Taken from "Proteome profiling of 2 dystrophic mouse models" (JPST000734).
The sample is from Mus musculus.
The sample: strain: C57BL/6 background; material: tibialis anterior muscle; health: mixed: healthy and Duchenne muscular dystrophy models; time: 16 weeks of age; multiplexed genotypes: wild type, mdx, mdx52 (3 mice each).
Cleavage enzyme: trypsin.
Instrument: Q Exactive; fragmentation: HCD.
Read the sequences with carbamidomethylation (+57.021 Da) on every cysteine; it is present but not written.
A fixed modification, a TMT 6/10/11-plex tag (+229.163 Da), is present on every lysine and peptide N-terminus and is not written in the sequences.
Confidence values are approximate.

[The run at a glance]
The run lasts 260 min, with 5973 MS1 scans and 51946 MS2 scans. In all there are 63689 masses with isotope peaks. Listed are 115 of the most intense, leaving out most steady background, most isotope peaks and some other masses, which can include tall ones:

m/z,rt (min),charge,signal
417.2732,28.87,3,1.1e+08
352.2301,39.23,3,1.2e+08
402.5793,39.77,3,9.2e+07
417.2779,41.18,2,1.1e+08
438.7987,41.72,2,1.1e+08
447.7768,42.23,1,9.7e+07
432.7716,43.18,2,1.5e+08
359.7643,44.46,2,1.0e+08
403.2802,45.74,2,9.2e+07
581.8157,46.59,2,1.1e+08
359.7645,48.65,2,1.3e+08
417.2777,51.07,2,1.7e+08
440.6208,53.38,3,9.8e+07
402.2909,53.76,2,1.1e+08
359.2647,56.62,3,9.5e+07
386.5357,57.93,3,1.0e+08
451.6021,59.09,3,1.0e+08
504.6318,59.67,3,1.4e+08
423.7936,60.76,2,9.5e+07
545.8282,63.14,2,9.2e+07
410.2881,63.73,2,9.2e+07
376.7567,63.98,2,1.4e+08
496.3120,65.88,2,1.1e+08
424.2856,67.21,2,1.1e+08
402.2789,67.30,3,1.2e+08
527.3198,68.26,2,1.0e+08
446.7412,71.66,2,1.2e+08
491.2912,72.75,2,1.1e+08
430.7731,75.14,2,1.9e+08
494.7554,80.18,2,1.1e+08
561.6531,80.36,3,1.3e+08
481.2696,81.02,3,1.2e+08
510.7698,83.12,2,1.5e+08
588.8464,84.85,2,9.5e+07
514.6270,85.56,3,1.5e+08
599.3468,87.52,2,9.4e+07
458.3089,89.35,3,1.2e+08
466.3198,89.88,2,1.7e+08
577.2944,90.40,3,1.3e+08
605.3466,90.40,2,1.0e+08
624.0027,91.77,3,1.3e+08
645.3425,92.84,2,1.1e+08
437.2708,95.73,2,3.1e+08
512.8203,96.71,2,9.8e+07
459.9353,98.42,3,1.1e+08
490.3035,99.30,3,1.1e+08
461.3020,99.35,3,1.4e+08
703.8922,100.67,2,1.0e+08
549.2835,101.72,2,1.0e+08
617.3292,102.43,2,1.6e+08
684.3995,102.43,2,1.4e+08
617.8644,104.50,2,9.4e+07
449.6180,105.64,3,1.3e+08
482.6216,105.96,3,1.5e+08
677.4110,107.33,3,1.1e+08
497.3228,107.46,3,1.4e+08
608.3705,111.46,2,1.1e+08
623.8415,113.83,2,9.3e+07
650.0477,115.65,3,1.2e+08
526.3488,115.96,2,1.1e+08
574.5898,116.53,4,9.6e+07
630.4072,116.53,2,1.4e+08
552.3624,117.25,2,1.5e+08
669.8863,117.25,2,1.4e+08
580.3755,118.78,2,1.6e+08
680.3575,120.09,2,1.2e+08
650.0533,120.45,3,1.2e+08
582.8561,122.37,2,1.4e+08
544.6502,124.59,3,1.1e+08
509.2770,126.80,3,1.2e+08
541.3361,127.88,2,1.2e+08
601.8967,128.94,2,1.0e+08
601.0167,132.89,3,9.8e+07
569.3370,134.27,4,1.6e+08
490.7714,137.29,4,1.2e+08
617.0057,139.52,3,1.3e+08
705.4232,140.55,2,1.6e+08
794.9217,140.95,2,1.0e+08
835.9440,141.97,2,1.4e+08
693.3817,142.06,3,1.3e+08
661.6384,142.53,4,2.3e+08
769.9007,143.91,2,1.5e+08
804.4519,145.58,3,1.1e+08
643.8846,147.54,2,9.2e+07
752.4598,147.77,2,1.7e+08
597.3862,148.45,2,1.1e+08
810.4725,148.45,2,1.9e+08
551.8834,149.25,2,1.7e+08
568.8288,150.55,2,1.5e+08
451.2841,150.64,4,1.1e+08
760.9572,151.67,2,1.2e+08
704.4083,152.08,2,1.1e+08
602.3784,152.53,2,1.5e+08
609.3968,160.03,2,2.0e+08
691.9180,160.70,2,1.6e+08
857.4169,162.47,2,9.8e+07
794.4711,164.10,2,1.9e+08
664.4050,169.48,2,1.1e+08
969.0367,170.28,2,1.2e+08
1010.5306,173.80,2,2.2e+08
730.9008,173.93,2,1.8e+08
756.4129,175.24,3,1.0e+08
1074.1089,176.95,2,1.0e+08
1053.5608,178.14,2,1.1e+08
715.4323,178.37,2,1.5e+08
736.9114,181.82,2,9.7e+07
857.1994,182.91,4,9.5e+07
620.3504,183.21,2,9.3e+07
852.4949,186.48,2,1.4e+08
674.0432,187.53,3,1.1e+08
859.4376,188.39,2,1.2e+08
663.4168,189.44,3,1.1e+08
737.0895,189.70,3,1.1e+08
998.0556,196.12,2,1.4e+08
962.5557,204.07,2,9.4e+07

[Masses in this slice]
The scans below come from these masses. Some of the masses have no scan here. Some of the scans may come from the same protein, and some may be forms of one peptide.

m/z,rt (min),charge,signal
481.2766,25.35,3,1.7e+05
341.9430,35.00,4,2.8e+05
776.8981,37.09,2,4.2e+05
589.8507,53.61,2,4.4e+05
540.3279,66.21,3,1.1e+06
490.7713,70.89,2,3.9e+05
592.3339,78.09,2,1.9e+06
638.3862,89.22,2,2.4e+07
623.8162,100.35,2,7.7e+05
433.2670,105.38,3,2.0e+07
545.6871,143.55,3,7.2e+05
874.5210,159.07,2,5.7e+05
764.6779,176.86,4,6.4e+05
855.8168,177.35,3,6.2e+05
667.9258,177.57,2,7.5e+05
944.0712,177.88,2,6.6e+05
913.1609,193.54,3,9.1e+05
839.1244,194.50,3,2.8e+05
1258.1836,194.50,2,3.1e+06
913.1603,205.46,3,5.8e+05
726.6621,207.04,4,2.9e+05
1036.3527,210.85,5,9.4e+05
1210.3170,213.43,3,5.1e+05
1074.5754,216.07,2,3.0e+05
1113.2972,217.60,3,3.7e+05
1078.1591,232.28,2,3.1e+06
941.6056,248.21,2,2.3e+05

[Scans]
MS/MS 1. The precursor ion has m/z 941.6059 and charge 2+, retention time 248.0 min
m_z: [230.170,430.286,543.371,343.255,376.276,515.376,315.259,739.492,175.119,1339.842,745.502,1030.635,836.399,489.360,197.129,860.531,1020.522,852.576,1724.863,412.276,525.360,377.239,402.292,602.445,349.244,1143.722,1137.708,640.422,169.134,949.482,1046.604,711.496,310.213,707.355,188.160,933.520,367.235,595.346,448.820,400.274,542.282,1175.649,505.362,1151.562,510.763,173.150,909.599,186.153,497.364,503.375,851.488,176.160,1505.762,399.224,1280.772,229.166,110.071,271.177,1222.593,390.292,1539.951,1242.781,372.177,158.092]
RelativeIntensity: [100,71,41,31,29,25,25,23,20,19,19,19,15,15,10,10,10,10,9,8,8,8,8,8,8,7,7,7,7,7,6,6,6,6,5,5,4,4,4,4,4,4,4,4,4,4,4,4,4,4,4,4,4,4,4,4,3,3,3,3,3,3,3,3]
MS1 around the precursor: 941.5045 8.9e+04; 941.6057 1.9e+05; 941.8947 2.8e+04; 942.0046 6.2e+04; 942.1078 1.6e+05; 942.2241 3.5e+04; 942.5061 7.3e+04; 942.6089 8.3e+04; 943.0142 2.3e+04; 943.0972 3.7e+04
Likeliest peptide: ISLPVIGLDE[Methyl]LLK
Estimated confidence: 90%
Source protein: Sarcoplasmic/endoplasmic reticulum calcium ATPase 1 (Atp2a1, Q8R429)
Annotation: 169.134 internal PV-28, 197.129 internal PV, 230.170 intact tag, 310.213 internal LPV, 315.259 a(1), 343.255 b(1), 367.235 internal PVIG, 372.177 internal LDE[Methyl], 376.276 y(1), 399.224 internal IGLD, 402.292 a(2), 412.276 b(2)-18, 430.286 b(2), 489.360 y(2), 515.376 a(3), 525.360 b(3)-18, 543.371 b(3), 595.346 internal PVIGLD, 602.445 y(3), 640.422 b(4), 711.496 a(5), 739.492 b(5), 745.502 y(4), 852.576 b(6), 860.531 y(5), 909.599 b(7), 1030.635 y(7), 1137.708 b(9), 1143.722 y(8), 1242.781 y(9), 1280.772 b(10), 1339.842 y(10), 1539.951 y(12)

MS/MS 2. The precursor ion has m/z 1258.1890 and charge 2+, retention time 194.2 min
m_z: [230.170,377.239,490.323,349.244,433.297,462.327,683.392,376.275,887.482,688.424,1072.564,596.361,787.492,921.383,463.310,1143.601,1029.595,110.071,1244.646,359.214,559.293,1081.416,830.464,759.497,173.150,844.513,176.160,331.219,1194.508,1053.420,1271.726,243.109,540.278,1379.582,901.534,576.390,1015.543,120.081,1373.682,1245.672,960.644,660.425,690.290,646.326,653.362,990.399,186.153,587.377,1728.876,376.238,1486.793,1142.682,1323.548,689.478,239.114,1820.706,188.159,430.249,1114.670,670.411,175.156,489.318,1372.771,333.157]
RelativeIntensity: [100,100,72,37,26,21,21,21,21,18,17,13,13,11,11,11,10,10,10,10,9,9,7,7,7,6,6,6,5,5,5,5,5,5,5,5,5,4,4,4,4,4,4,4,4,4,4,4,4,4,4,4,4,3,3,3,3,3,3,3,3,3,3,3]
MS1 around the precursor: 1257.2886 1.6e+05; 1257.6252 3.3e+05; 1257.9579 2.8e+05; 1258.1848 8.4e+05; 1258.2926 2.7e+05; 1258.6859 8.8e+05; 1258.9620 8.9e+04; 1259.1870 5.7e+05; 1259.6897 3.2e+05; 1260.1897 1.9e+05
Likeliest peptide: FLPTVGGQLETAGQGFSYGK
Estimated confidence: 99%
Source protein: Myozenin-1 (Myoz1, Q9JK37)
Annotation: 120.081 Imm-F, 230.170 intact tag, 243.109 internal GGQ, 333.157 internal QGF, 349.244 a(1), 376.275 y(1), 377.239 b(1), 433.297 y(2), 462.327 a(2), 490.323 b(2), 540.278 internal PTVGGQ, 587.377 b(3), 596.361 y(3), 660.425 a(4), 670.411 b(4)-18, 683.392 y(4), 688.424 b(4), 759.497 a(5), 787.492 b(5), 830.464 y(5), 844.513 b(6), 887.482 y(6), 901.534 b(7), 1015.543 y(7), 1029.595 b(8), 1072.564 y(8), 1114.670 a(9), 1142.682 b(9), 1143.601 y(9), 1244.646 y(10), 1271.726 b(10), 1372.771 b(11), 1373.682 y(11), 1728.876 y(15)

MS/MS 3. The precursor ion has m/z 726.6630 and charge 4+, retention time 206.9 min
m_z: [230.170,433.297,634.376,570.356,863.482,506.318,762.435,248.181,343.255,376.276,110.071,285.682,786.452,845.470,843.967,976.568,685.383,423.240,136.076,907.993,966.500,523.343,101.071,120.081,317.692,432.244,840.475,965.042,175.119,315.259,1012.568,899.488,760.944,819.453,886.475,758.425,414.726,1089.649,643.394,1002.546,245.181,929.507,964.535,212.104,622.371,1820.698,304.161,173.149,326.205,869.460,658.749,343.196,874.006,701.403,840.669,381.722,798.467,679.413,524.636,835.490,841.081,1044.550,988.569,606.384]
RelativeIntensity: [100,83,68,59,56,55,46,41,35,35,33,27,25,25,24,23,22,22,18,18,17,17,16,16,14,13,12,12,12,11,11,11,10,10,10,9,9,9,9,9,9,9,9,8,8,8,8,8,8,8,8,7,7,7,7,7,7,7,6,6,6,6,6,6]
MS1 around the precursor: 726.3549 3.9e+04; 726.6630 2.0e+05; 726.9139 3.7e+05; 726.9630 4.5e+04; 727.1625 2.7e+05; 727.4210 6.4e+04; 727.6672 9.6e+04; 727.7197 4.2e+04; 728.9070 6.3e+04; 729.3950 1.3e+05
Likeliest peptide: LYQQTLLQDGLKDMLDHGK
Estimated confidence: 99%
Source protein: Kelch-like protein 40 (Klhl40, Q9D783)
Annotation: 101.071 Imm-Q, 110.071 Imm-H, 136.076 Imm-Y, 230.170 intact tag, 285.682 y(3)^2+, 315.259 a(1), 343.196 y(4)^2+, 343.255 b(1), 376.276 y(1), 433.297 y(2), 506.318 b(2), 524.636 y(10)^3+, 570.356 y(3), 606.384 a(3), 634.376 b(3), 643.394 internal DGLK, 685.383 y(4), 701.403 y(8)^2+, 762.435 b(4), 786.452 y(10)^2+, 798.467 y(5), 835.490 a(5), 843.967 y(11)^2+, 845.470 b(5)-18, 863.482 b(5), 899.488 y(12)-17^2+, 907.993 y(12)^2+, 929.507 y(6), 964.535 y(13)^2+, 965.042 y(13)^2+ iso1, 976.568 b(6), 1012.568 y(14)-17^2+, 1089.649 b(7)

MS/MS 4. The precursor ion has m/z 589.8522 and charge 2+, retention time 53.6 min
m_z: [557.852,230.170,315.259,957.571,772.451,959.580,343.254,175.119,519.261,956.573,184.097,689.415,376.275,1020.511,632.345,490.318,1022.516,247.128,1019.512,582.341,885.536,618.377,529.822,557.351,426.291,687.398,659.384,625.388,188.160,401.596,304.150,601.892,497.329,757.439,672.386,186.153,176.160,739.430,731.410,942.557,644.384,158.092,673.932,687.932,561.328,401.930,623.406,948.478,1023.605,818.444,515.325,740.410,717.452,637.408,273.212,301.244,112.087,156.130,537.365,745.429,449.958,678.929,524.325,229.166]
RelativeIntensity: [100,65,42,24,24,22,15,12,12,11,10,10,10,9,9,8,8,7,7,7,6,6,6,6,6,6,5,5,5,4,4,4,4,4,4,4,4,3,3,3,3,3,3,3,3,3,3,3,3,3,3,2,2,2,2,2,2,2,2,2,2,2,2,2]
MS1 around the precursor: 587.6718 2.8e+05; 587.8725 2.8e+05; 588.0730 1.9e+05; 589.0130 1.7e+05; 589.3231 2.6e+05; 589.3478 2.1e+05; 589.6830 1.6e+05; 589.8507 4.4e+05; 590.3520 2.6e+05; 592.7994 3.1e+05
Likeliest peptide: LMSGANK
Estimated confidence: 99%
Source protein: Glutamate rich 2 (Erich2, E9Q1A6)
Annotation: 230.170 intact tag, 315.259 a(1), 343.254 b(1), 376.275 y(1), 490.318 y(2), 561.328 b(3), 618.377 y(4), 687.398 y(5)-18, 818.444 y(6)-18

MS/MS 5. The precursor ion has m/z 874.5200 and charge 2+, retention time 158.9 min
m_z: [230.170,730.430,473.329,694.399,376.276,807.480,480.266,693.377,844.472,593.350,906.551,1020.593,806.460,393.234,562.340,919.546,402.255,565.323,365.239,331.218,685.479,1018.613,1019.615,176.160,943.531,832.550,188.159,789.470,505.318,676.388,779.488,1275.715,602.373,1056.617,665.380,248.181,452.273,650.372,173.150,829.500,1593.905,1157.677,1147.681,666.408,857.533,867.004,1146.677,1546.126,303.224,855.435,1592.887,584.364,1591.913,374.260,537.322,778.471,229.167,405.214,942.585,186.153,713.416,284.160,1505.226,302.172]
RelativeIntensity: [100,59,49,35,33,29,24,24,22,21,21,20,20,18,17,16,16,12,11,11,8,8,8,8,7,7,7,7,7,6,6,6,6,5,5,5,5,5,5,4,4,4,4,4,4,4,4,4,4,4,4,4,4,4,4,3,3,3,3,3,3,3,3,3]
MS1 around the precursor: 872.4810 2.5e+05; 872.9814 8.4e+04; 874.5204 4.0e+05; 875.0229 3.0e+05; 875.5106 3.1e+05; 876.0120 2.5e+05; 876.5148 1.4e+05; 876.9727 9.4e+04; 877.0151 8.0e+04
Likeliest peptide: TAYQLLVQEPK
Estimated confidence: 99%
Source protein: a variant or close relative of Obscurin (Obscn, A2AAJ9)
Annotation: 230.170 intact tag, 303.224 a(1), 331.218 b(1), 374.260 a(2), 376.276 y(1), 402.255 b(2), 405.214 internal YQL, 473.329 y(2), 537.322 a(3), 565.323 b(3), 584.364 y(3)-18, 602.373 y(3), 665.380 y(9)-17^2+, 693.377 b(4), 730.430 y(4), 778.471 a(5), 806.460 b(5), 829.500 y(5), 919.546 b(6), 942.585 y(6), 1018.613 b(7), 1019.615 b(7) iso1, 1146.677 b(8), 1147.681 b(8) iso1, 1275.715 b(9)
Probable second peptide in the scan: YSLTLVNPAGEK [z=2] - 480.266 b(2), 505.318 y(2), 562.340 y(3), 593.350 b(3), 694.399 b(4), 807.480 b(5), 844.472 y(6), 906.551 b(6), 943.531 y(7), 1020.593 b(7), 1056.617 y(8), 1157.677 y(9)

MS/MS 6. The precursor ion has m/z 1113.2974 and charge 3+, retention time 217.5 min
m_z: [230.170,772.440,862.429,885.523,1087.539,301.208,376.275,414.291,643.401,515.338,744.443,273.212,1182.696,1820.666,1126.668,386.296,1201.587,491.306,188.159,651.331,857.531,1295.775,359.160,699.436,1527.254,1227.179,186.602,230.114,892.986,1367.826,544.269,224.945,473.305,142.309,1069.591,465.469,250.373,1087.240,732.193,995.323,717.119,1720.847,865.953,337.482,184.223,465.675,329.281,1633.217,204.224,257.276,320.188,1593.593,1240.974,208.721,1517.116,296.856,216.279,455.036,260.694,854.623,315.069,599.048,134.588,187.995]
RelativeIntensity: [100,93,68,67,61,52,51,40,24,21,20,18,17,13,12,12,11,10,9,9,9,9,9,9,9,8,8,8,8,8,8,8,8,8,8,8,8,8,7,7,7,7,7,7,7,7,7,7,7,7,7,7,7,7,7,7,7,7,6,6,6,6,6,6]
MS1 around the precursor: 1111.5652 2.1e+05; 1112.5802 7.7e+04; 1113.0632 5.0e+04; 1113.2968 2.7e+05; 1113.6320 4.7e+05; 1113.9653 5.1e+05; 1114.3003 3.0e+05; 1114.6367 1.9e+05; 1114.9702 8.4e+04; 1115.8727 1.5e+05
Likeliest peptide: AITQELPSLLGSIGLGKNPGAPNCDK
Estimated confidence: 99%
Source protein: Sarcalumenin (Srl, Q7TQ48)
Annotation: 230.114 internal TQ, 230.170 intact tag, 273.212 a(1), 301.208 b(1), 359.160 internal TQE, 376.275 y(1), 386.296 a(2), 414.291 b(2), 491.306 y(2), 515.338 b(3), 544.269 y(8)^2+, 643.401 b(4), 651.331 y(3), 744.443 a(5), 772.440 b(5), 857.531 a(6), 862.429 y(5), 885.523 b(6), 1087.539 y(8), 1182.696 b(9), 1201.587 y(9), 1227.179 y(20)^2+, 1295.775 b(10)

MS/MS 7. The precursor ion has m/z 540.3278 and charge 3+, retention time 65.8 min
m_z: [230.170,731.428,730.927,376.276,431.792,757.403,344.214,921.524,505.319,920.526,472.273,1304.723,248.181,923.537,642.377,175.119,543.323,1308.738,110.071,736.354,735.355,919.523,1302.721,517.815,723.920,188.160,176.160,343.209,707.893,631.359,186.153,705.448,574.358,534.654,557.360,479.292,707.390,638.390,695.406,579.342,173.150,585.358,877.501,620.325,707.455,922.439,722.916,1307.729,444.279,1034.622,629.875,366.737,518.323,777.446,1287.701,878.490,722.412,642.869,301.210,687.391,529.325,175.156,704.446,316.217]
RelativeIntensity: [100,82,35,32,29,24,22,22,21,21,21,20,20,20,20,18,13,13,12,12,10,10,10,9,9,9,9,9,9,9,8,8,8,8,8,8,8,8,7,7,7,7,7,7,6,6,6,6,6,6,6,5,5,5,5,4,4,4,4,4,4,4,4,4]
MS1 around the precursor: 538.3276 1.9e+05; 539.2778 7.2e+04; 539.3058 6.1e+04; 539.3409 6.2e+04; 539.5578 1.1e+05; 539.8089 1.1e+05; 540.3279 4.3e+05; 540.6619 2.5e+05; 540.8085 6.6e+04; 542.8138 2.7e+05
Likeliest peptide: NQIGDKEK
Estimated confidence: 90%
Source protein: Endoplasmic reticulum chaperone BiP (Hspa5, P20029)
Annotation: 230.170 intact tag, 316.217 a(1), 344.214 b(1), 376.276 y(1), 431.792 y(3)^2+, 444.279 a(2), 472.273 b(2), 505.319 y(2), 517.815 y(5)^2+, 518.323 y(5)^2+ iso1, 534.654 parent-17^3+, 557.360 a(3), 574.358 y(6)^2+, 585.358 b(3), 629.875 y(7)-17^2+, 638.390 y(7)^2+, 642.377 b(4), 757.403 b(5), 1034.622 y(5)

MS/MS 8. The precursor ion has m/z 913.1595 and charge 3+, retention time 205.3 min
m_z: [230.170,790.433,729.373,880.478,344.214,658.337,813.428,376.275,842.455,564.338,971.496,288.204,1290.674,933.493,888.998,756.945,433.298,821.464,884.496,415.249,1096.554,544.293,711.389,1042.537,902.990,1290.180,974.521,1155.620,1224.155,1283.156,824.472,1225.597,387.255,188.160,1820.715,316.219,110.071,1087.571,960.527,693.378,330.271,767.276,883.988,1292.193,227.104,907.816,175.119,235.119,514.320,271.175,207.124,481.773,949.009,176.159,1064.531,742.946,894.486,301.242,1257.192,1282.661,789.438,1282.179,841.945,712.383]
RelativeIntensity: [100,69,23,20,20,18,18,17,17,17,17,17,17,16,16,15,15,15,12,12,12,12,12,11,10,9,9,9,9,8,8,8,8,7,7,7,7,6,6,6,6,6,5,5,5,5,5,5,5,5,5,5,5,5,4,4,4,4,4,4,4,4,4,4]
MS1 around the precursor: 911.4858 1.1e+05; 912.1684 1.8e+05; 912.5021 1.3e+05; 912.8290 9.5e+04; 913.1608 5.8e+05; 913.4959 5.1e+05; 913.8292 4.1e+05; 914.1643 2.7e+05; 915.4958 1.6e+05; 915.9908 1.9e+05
Likeliest peptide: NAENAIEALKEYE[Methyl]PEMGK
Estimated confidence: 90%
Source protein: Sarcoplasmic/endoplasmic reticulum calcium ATPase 1 (Atp2a1, Q8R429) (or a close relative)
Annotation: 227.104 internal PE, 230.170 intact tag, 316.219 a(1), 344.214 b(1), 376.275 y(1), 387.255 a(2), 415.249 b(2), 433.298 y(2), 544.293 b(3), 564.338 y(3), 658.337 b(4), 693.378 y(4), 729.373 b(5), 756.945 b(10)^2+, 790.433 y(5), 821.464 b(11)^2+, 842.455 b(6), 883.988 y(11)^2+, 894.486 b(12)-17^2+, 902.990 b(12)^2+, 933.493 y(6), 971.496 b(7), 974.521 b(13)^2+, 1042.537 b(8), 1087.571 b(15)^2+, 1096.554 y(7), 1155.620 b(9), 1225.597 y(8)

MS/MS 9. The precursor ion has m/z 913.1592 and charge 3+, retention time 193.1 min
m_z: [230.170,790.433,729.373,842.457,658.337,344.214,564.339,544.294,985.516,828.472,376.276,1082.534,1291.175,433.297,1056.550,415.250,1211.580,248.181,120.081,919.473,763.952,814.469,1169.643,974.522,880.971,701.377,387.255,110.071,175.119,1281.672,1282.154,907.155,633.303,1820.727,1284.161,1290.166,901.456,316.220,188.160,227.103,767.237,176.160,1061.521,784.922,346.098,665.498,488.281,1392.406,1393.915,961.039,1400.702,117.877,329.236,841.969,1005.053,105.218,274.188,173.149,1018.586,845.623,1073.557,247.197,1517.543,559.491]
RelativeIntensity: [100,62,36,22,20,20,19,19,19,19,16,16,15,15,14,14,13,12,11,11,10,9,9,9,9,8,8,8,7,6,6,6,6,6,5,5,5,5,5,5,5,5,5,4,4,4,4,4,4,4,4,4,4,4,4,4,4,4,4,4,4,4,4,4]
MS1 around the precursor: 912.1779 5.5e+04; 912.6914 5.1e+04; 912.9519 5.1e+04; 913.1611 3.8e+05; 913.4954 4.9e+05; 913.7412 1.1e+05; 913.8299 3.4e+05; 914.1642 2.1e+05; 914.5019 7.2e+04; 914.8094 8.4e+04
The same precursor as scan 8, but 12 min earlier. A modification may sit on another residue here, which would move the fragments between the two sites. Shared peaks include that scan's b(4), b(5), b(6), b(13)^2+, y(1), y(2), y(3) and y(5).
Likeliest peptide: NAENAIE[Methyl]ALKEYEPEMGK
Estimated confidence: 90%
Source protein: Sarcoplasmic/endoplasmic reticulum calcium ATPase 1 (Atp2a1, Q8R429) (or a close relative)
Annotation: 227.103 internal EP, 230.170 intact tag, 316.220 a(1), 344.214 b(1), 376.276 y(1), 387.255 a(2), 415.250 b(2), 433.297 y(2), 544.294 b(3), 564.339 y(3), 658.337 b(4), 701.377 a(5), 729.373 b(5), 763.952 b(10)^2+, 784.922 y(9)^2+, 790.433 y(5), 814.469 a(6), 828.472 b(11)^2+, 842.457 b(6), 901.456 y(6)-18, 907.155 parent-18^3+, 919.473 y(6), 974.522 b(13)^2+, 985.516 b(7), 1005.053 y(13)^2+, 1056.550 b(8), 1082.534 y(7), 1169.643 b(9), 1211.580 y(8)

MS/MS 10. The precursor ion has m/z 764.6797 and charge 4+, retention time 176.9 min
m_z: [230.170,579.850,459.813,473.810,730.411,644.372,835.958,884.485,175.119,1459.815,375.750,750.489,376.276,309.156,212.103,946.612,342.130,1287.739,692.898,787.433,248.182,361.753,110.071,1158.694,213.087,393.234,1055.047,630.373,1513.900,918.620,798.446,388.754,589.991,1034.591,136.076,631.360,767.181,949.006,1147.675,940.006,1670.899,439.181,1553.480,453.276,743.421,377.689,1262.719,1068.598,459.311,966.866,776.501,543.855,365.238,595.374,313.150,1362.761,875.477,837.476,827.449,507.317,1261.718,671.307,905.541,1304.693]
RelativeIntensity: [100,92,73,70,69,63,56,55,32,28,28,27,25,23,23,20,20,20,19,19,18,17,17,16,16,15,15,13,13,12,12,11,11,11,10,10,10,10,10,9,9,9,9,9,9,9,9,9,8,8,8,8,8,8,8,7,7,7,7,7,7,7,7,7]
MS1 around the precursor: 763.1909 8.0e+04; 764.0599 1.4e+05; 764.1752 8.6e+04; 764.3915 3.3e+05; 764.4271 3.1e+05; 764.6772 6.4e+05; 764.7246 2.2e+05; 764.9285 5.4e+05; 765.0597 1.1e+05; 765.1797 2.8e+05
Likeliest peptide: YKPVPDEPPNPTNIEEMLKR isolated at M+1
Estimated confidence: 99%
Source protein: Tropomodulin-4 (Tmod4, Q9JLH8)
Annotation: 136.076 Imm-Y, 175.119 y(1), 212.103 internal PN, 213.087 internal PD, 230.170 intact tag, 309.156 internal PPN, 313.150 internal NPT, 342.130 internal PDE, 365.238 a(1), 375.750 b(2)^2+, 388.754 y(4)^2+, 393.234 b(1), 439.181 internal PDEP, 453.276 y(5)^2+, 473.810 b(4)^2+, 579.850 b(6)^2+, 589.991 y(13)^3+, 631.360 y(8)^2+, 644.372 b(7)^2+, 692.898 b(8)^2+, 730.411 y(10)^2+, 750.489 b(2), 776.501 y(4), 787.433 y(11)^2+, 798.446 b(10)^2+, 827.449 y(12)-17^2+, 835.958 y(12)^2+, 875.477 y(13)-18^2+, 884.485 y(13)^2+, 905.541 y(5), 918.620 a(4), 940.006 y(14)-18^2+, 946.612 b(4), 949.006 y(14)^2+, 1034.591 y(6), 1055.047 y(16)^2+, 1147.675 y(7), 1158.694 b(6), 1261.718 y(8), 1262.719 y(8) iso1, 1287.739 b(7), 1362.761 y(9), 1459.815 y(10), 1670.899 y(12)

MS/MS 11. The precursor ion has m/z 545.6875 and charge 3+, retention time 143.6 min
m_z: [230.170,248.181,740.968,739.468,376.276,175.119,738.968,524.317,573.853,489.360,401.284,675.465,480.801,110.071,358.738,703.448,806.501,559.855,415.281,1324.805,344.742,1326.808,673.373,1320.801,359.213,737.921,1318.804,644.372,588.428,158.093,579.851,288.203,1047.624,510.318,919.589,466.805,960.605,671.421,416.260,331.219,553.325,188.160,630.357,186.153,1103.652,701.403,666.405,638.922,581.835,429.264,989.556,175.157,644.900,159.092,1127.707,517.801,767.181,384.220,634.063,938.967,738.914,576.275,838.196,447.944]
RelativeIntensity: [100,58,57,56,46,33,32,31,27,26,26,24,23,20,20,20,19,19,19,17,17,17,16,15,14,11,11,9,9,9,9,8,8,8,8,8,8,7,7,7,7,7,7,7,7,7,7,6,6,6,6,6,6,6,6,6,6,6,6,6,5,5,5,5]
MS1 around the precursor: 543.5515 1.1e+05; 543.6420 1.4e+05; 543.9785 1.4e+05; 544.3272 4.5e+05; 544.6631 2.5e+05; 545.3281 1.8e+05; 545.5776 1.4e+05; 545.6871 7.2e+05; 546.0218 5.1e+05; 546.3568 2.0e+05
Likeliest peptide: EKIMSVIK
Estimated confidence: 99%
Source protein: Sarcoplasmic/endoplasmic reticulum calcium ATPase 1 (Atp2a1, Q8R429)
Annotation: 230.170 intact tag, 331.219 a(1), 358.738 b(2)^2+, 359.213 b(1), 376.276 y(1), 415.281 b(3)^2+, 480.801 b(4)^2+, 489.360 y(2), 524.317 b(5)^2+, 573.853 b(6)^2+, 588.428 y(3), 638.922 y(7)^2+, 675.465 y(4), 806.501 y(5), 919.589 y(6), 960.605 b(4), 1047.624 b(5)

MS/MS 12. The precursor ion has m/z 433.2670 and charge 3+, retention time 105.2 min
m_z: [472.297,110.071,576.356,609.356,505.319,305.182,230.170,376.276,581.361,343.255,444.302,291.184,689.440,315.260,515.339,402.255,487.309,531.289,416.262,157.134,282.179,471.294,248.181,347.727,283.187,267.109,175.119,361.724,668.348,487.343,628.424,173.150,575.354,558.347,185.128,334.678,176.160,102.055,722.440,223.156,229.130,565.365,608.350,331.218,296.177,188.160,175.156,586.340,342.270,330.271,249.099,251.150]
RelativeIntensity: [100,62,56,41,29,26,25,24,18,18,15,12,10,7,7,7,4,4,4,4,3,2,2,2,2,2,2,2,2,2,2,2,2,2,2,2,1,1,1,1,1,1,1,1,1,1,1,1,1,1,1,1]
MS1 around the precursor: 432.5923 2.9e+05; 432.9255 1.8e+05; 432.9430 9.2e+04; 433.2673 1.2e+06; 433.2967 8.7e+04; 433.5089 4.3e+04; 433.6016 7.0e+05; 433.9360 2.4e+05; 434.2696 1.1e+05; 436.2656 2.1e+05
Likeliest peptide: not identified

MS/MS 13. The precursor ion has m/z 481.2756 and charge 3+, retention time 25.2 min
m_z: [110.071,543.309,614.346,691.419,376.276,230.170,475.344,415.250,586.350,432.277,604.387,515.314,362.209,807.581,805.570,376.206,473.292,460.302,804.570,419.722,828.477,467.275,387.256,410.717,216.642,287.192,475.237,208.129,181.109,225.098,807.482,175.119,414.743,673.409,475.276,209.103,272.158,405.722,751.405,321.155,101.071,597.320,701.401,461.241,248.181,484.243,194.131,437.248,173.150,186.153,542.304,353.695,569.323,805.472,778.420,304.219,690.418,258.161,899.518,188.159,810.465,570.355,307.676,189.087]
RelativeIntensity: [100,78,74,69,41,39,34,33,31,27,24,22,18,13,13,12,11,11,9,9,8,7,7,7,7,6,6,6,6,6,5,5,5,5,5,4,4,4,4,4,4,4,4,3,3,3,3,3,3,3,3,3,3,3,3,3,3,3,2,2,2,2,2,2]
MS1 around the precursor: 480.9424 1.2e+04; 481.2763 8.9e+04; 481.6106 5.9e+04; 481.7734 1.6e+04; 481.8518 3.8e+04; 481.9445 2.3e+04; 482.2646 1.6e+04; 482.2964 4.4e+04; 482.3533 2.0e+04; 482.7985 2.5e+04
Likeliest peptide: GQQAHSEVK
Estimated confidence: 99%
Source protein: Obscurin (Obscn, A2AAJ9)
Annotation: 101.071 Imm-Q, 110.071 Imm-H, 181.109 internal AH-28, 209.103 internal AH, 225.098 internal HS, 230.170 intact tag, 287.192 b(1), 376.206 b(5)^2+, 376.276 y(1), 387.256 a(2), 410.717 b(6)-18^2+, 414.743 y(5)^2+, 415.250 b(2), 419.722 b(6)^2+, 475.237 b(7)-18^2+, 475.276 parent-18^3+, 475.344 y(2), 484.243 b(7)^2+, 515.314 a(3), 543.309 b(3), 586.350 a(4), 597.320 b(4)-17, 604.387 y(3), 614.346 b(4), 673.409 y(4)-18, 691.419 y(4), 751.405 b(5), 810.465 y(5)-18, 828.477 y(5), 899.518 y(6)

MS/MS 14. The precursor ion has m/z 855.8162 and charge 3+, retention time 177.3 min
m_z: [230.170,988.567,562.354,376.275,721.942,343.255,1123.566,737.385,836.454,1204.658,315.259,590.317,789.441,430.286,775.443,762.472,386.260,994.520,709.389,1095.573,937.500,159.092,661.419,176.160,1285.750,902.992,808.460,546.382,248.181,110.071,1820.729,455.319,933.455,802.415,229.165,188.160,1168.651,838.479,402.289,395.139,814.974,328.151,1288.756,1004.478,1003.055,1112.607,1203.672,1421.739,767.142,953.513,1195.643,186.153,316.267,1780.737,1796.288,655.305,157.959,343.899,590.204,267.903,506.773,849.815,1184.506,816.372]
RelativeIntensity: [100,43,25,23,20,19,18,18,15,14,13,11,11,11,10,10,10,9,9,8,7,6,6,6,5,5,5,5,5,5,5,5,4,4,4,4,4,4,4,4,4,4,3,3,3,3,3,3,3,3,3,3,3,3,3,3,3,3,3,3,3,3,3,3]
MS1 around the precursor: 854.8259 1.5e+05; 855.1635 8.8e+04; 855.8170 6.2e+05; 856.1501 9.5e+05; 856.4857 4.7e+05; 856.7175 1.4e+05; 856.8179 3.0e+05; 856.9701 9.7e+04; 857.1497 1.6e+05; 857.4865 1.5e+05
Likeliest peptide: LSCFVTGEPKPETVWK
Estimated confidence: 99%
Source protein: Obscurin (Obscn, A2AAJ9)
Annotation: 159.092 Imm-W, 230.170 intact tag, 315.259 a(1), 316.267 a(1) iso1, 328.151 internal PET, 343.255 b(1), 376.275 y(1), 395.139 internal SCF, 402.289 a(2), 430.286 b(2), 455.319 internal PK, 562.354 y(2), 590.317 b(3), 661.419 y(3), 709.389 a(4), 721.942 y(8)^2+, 737.385 b(4), 762.472 y(4), 789.441 b(10)^2+, 808.460 a(5), 814.974 y(10)^2+, 836.454 b(5), 849.815 parent-18^3+, 937.500 b(6), 988.567 y(6), 994.520 b(7), 1095.573 a(8), 1123.566 b(8)

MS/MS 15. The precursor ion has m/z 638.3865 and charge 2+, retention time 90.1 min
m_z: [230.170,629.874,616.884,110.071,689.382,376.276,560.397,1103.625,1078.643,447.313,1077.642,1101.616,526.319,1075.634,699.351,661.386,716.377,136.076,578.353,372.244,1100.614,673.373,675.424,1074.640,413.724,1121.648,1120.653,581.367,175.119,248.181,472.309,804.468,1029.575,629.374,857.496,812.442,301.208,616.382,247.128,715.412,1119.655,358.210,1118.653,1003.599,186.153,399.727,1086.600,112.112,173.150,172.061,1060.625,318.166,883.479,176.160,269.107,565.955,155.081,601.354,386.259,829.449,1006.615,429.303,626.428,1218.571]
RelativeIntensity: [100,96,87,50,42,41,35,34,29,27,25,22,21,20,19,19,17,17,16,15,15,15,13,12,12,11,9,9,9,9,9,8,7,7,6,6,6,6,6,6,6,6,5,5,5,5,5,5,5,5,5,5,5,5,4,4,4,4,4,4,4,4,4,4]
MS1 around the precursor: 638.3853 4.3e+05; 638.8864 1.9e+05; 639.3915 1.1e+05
Likeliest peptide: QNTE[Methyl]LAK
Estimated confidence: 50%
Source protein: Ribosome-binding protein 1 (Rrbp1, Q99PL5), if the peptide is right
Annotation: 230.170 intact tag, 376.276 y(1), 429.303 y(2)-18, 447.313 y(2), 560.397 y(3), 629.874 parent-17^2+, 699.351 b(4)-17, 716.377 b(4), 812.442 b(5)-17, 883.479 b(6)-17

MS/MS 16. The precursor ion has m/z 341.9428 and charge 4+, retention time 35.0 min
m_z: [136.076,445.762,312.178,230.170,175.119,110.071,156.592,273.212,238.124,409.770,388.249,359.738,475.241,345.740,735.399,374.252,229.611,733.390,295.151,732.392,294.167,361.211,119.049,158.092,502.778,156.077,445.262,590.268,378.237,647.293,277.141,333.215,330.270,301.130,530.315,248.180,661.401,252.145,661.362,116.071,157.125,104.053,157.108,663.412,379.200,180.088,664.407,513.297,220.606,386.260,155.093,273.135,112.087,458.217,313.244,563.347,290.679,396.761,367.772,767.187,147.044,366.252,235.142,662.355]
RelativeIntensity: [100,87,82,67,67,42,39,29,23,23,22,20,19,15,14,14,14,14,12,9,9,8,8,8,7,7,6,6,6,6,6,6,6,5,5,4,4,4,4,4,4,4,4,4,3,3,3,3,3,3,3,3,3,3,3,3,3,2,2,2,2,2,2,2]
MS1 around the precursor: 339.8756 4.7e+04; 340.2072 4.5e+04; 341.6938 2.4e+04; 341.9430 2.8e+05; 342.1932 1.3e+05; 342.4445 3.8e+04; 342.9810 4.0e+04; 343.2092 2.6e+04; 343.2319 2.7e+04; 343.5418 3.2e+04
Likeliest peptide: MKGDYHR
Estimated confidence: 99%
Source protein: 14-3-3 protein epsilon (Ywhae, P62259)
Annotation: 104.053 Imm-M, 110.071 Imm-H, 112.087 Imm-R-17, 136.076 Imm-Y, 156.592 y(2)^2+, 157.108 y(1)-18, 158.092 y(1)-17, 175.119 y(1), 229.611 y(3)-17^2+, 230.170 intact tag, 238.124 y(3)^2+, 273.135 internal YH-28, 294.167 y(2)-18, 295.151 y(2)-17, 301.130 internal YH, 312.178 y(2), 333.215 a(1), 359.738 b(2)^2+, 361.211 b(1), 388.249 b(3)^2+, 445.762 b(4)^2+, 458.217 y(3)-17, 475.241 y(3), 502.778 y(6)^2+, 530.315 internal KGD, 590.268 y(4), 647.293 y(5)

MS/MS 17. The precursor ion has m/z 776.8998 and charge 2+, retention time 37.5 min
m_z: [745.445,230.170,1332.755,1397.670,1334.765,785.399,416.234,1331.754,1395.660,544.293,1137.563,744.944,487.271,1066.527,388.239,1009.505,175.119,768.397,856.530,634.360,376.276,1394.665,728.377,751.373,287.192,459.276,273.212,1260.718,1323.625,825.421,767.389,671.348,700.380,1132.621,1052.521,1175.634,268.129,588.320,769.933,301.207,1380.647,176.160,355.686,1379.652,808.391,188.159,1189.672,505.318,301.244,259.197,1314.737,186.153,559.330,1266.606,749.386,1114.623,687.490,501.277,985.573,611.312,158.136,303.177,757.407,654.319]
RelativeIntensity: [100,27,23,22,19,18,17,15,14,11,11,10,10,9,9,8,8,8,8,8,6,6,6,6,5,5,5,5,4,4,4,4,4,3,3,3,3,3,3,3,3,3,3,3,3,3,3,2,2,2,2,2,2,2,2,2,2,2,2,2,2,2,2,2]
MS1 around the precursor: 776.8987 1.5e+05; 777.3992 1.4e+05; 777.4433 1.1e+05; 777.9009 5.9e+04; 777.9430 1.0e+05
Likeliest peptide: unidentified

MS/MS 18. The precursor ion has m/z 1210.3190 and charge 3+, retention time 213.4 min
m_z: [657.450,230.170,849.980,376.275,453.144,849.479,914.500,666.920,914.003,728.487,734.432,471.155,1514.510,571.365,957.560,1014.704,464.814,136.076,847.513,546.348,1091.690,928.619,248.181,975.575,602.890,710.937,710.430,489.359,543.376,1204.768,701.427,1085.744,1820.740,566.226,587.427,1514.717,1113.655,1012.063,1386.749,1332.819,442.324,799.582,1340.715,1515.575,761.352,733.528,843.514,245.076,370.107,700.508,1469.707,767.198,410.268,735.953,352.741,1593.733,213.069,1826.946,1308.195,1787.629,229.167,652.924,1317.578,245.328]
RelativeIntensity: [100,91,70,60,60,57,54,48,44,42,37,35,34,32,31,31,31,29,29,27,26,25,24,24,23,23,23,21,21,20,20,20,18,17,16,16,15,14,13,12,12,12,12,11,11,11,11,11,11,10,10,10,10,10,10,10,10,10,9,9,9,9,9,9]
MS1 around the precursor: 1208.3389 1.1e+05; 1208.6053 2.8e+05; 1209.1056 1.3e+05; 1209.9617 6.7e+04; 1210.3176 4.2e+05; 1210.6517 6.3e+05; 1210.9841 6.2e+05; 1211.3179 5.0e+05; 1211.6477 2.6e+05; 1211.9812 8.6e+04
Likeliest peptide: KIVEYLQSYDEITAMTGDGVNDAPALK
Estimated confidence: 99%
Source protein: Sarcoplasmic/endoplasmic reticulum calcium ATPase 1 (Atp2a1, Q8R429)
Annotation: 136.076 Imm-Y, 230.170 intact tag, 245.076 internal DE, 376.275 y(1), 464.814 b(4)^2+, 489.359 y(2), 543.376 y(3)-17, 546.348 b(5)^2+, 587.427 b(1), 602.890 b(6)^2+, 657.450 y(4), 666.920 b(7)^2+, 700.508 b(2), 701.427 b(8)-18^2+, 710.430 b(8)^2+, 710.937 b(8)^2+ iso1, 728.487 y(5), 799.582 b(3), 843.514 y(6), 849.479 b(10)^2+, 849.980 b(10)^2+ iso1, 914.003 b(11)^2+, 914.500 b(11)^2+ iso1, 928.619 b(4), 957.560 y(7), 1012.063 b(13)-18^2+, 1091.690 b(5), 1113.655 y(9), 1204.768 b(6), 1332.819 b(7), 1386.749 y(12)

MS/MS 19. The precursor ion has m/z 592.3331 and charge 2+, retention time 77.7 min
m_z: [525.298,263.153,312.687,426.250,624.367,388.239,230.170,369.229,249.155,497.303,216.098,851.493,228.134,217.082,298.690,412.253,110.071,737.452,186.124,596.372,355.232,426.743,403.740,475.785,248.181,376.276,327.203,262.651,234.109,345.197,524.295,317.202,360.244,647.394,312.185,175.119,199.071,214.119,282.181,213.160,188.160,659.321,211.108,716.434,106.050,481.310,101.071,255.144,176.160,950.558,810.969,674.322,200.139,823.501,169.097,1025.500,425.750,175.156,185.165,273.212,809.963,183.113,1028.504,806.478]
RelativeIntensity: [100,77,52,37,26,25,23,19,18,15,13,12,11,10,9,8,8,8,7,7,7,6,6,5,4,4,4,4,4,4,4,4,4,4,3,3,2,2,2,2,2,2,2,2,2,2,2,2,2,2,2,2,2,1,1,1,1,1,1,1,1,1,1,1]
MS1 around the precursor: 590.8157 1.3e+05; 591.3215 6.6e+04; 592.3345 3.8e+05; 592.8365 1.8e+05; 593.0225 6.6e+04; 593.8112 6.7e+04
Likeliest peptide: SAHVLNVQS
Estimated confidence: 99%
Source protein: Isoform 2 of PDZ and LIM domain protein 7 (Pdlim7, Q3TJD7-2)
Annotation: 101.071 Imm-Q, 106.050 y(1), 110.071 Imm-H, 185.165 internal VL-28, 186.124 internal NV-28, 200.139 internal LN-28, 213.160 internal VL, 214.119 internal NV, 216.098 y(2)-18, 217.082 y(2)-17, 228.134 internal LN, 230.170 intact tag, 234.109 y(2), 312.687 b(4)^2+, 317.202 b(1), 327.203 internal VLN, 360.244 a(2), 369.229 b(5)^2+, 388.239 b(2), 426.250 b(6)^2+, 475.785 b(7)^2+, 497.303 a(3), 525.298 b(3), 596.372 a(4), 624.367 b(4), 737.452 b(5), 823.501 a(6), 851.493 b(6), 950.558 b(7)

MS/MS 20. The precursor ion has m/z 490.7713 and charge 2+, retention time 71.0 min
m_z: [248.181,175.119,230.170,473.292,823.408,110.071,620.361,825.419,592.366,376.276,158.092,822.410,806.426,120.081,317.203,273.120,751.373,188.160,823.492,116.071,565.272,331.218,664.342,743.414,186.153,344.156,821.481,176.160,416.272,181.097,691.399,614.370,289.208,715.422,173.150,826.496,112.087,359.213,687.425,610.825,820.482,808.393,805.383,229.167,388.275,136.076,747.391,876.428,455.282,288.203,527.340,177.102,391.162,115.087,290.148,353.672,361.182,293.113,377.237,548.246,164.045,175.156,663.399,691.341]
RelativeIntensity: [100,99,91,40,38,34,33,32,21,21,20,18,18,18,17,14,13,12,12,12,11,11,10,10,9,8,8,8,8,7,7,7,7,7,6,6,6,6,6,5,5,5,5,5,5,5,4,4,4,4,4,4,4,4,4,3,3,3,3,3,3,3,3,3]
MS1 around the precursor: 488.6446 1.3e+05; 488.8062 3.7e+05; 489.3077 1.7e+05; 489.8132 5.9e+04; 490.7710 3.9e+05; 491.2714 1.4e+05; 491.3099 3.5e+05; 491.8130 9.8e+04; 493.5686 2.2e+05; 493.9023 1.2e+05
Likeliest peptide: SVGFADR
Estimated confidence: 99%
Source protein: Obscurin (Obscn, A2AAJ9)
Annotation: 112.087 Imm-R-17, 120.081 Imm-F, 158.092 y(1)-17, 175.119 y(1), 230.170 intact tag, 273.120 y(2)-17, 289.208 a(1), 290.148 y(2), 317.203 b(1), 344.156 y(3)-17, 361.182 y(3), 388.275 a(2), 391.162 internal GFAD, 416.272 b(2), 455.282 b(3)-18, 473.292 b(3), 548.246 y(5)-17, 565.272 y(5), 592.366 a(4), 620.361 b(4), 663.399 a(5), 664.342 y(6), 691.399 b(5), 806.426 b(6)

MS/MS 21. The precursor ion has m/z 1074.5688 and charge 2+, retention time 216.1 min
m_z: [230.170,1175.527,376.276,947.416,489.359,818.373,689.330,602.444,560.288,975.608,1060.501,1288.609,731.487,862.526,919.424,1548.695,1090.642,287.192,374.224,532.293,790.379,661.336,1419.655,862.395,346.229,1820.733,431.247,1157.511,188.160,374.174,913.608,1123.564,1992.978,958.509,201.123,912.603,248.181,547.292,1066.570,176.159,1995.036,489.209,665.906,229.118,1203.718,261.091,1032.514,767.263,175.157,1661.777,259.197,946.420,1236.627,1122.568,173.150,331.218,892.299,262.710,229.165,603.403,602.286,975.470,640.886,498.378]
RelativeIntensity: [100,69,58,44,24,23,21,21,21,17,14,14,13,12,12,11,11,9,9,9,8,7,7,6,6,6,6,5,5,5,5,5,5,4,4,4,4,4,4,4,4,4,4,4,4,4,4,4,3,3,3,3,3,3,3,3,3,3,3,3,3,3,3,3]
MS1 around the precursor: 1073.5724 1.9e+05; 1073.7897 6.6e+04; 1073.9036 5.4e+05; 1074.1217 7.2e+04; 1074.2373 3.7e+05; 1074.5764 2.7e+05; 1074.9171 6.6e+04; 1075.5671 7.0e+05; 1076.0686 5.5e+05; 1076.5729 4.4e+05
Likeliest peptide: unassigned

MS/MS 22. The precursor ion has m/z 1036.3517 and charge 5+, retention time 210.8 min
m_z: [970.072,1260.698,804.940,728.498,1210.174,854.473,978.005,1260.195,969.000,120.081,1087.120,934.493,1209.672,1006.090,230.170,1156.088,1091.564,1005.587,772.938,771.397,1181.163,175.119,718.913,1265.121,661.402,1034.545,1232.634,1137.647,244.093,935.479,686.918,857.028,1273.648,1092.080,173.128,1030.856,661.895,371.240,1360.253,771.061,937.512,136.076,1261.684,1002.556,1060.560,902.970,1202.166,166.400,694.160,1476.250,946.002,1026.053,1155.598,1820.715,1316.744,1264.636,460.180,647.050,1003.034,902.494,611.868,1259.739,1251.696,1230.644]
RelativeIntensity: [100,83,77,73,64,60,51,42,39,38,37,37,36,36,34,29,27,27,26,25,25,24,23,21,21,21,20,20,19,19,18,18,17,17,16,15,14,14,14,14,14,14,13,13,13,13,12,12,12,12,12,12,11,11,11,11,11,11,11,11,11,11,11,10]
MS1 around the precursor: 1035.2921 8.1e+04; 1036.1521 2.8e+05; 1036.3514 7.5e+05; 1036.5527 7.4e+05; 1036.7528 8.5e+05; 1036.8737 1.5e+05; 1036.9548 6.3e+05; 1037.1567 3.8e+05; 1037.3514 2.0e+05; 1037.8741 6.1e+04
Likeliest peptide: M[Oxidation]FIIDKVDGDVCSLNEFSITGSTYAPEGEVLKNDKPVR isolated at M+1
Estimated confidence: 80%
Other candidates: M[Oxidation]FIIDKVDGDVCSLN[Deamidated]EFSITGSTYAPEGEVLKNDKPVR (10%)
Source protein: Sarcoplasmic/endoplasmic reticulum calcium ATPase 1 (Atp2a1, Q8R429)
Annotation for the first candidate: 120.081 Imm-F, 136.076 Imm-Y, 175.119 y(1), 230.170 intact tag, 244.093 internal NE, 371.240 y(3), 611.868 b(6)^2+, 647.050 y(13)^3+, 661.402 b(7)^2+, 661.895 b(7)^2+ iso1, 718.913 b(8)^2+, 728.498 y(4), 804.940 b(10)^2+, 854.473 b(11)^2+, 857.028 y(11)^2+, 934.493 b(12)^2+, 969.000 b(13)-18^2+, 970.072 y(13)^2+, 978.005 b(13)^2+, 1005.587 y(14)^2+, 1006.090 y(14)^2+ iso1, 1034.545 b(14)^2+, 1087.120 y(15)^2+, 1091.564 b(15)^2+, 1092.080 b(15)^2+ iso1, 1137.647 y(16)^2+, 1156.088 b(16)^2+, 1181.163 y(17)^2+, 1209.672 y(18)^2+, 1210.174 y(18)^2+ iso1, 1260.195 y(19)^2+, 1260.698 y(19)^2+ iso1, 1264.636 b(18)-17^2+, 1265.121 b(18)-17^2+ iso1, 1316.744 y(20)^2+, 1360.253 y(21)^2+

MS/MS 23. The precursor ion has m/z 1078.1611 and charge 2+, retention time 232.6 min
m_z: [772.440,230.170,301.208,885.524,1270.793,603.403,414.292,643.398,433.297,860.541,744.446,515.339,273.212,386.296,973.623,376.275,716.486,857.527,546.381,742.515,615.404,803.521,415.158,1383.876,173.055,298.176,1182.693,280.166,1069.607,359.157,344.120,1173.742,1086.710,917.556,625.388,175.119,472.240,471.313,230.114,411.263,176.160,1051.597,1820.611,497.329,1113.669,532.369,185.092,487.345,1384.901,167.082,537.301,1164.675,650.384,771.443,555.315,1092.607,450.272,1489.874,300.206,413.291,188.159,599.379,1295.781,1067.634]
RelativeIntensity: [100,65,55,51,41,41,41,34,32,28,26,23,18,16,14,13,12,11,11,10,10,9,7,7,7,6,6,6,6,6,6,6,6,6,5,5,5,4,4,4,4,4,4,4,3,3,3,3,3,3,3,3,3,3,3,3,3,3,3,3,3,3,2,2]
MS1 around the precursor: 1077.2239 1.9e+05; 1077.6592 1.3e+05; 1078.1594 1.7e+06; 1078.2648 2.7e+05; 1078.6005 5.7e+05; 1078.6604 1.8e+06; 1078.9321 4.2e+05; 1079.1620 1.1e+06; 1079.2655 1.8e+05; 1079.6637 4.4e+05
Compared with scan 6, this peptide measures about 1182.56 Da lighter. The peaks in common include scan 6's b(2), b(3), b(4), b(5), b(6), b(9), b(10) and y(1).
Likeliest peptide: AITQELPSLLGSIGLGK
Estimated confidence: 99%
Source protein: Sarcalumenin (Srl, Q7TQ48)
Annotation: 167.082 internal PS-18, 185.092 internal PS, 230.114 internal TQ, 230.170 intact tag, 273.212 a(1), 280.166 internal LPS-18, 298.176 internal LPS, 301.208 b(1), 359.157 internal TQE, 376.275 y(1), 386.296 a(2), 411.263 internal LPSL, 414.292 b(2), 433.297 y(2), 472.240 internal ITQE, 487.345 a(3), 497.329 b(3)-18, 515.339 b(3), 546.381 y(3), 555.315 internal PSLLGS, 603.403 y(4), 615.404 a(4), 625.388 b(4)-18, 643.398 b(4), 716.486 y(5), 744.446 a(5), 772.440 b(5), 803.521 y(6), 857.527 a(6), 860.541 y(7), 885.524 b(6), 973.623 y(8), 1051.597 b(8)-18, 1069.607 b(8), 1086.710 y(9), 1164.675 b(9)-18, 1173.742 y(10), 1182.693 b(9), 1270.793 y(11), 1295.781 b(10), 1383.876 y(12), 1384.901 y(12) iso1

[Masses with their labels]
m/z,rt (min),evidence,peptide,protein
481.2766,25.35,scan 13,GQQAHSEVK,Obscn
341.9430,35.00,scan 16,MKGDYHR,Ywhae
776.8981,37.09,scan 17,unlabelled,-
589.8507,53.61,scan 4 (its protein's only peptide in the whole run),LMSGANK,Erich2 (rests on one peptide)
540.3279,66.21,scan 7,NQIGDKEK,Hspa5
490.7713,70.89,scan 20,SVGFADR,Obscn
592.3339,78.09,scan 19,SAHVLNVQS,Pdlim7
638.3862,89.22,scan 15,QNTE[Methyl]LAK (uncertain),"Rrbp1, if the peptide is right"
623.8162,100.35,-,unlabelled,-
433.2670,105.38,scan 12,unlabelled,-
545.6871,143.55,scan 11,EKIMSVIK,Atp2a1
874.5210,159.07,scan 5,TAYQLLVQEPK,a variant or close relative of Obscn
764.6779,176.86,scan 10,YKPVPDEPPNPTNIEEMLKR isolated at M+1,Tmod4
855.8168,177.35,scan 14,LSCFVTGEPKPETVWK,Obscn
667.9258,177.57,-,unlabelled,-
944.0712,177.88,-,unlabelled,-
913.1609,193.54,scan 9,NAENAIE[Methyl]ALKEYEPEMGK,Atp2a1 (or a close relative)
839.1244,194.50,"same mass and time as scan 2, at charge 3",FLPTVGGQLETAGQGFSYGK,Myoz1
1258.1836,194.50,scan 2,FLPTVGGQLETAGQGFSYGK,Myoz1
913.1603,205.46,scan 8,NAENAIEALKEYE[Methyl]PEMGK,Atp2a1 (or a close relative)
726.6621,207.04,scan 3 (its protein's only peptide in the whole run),LYQQTLLQDGLKDMLDHGK,Klhl40 (rests on one peptide)
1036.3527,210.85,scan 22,M[Oxidation]FIIDKVDGDVCSLNEFSITGSTYAPEGEVLKNDKPVR isolated at M+1 (modification uncertain),Atp2a1
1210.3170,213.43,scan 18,KIVEYLQSYDEITAMTGDGVNDAPALK,Atp2a1
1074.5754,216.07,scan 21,unlabelled,-
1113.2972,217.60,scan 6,AITQELPSLLGSIGLGKNPGAPNCDK,Srl
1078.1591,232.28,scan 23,AITQELPSLLGSIGLGK,Srl
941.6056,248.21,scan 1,ISLPVIGLDE[Methyl]LLK,Atp2a1

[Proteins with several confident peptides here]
- Scans 1, 8, 9, 11, 18 and 22: 5 peptides of Sarcoplasmic/endoplasmic reticulum calcium ATPase 1 (Atp2a1, Q8R429). These scans cover residues 111-128, 366-403, 543-550, 686-712 and 973-985 of its 994 residues. 1 of the peptides could also come from a close relative.
- Scans 5, 13, 14 and 20: 4 peptides of Obscurin (Obscn, A2AAJ9) or of its close relatives.
- Scans 6 and 23: 2 peptides of Sarcalumenin (Srl, Q7TQ48). These scans cover residues 433-458 of its 472 residues.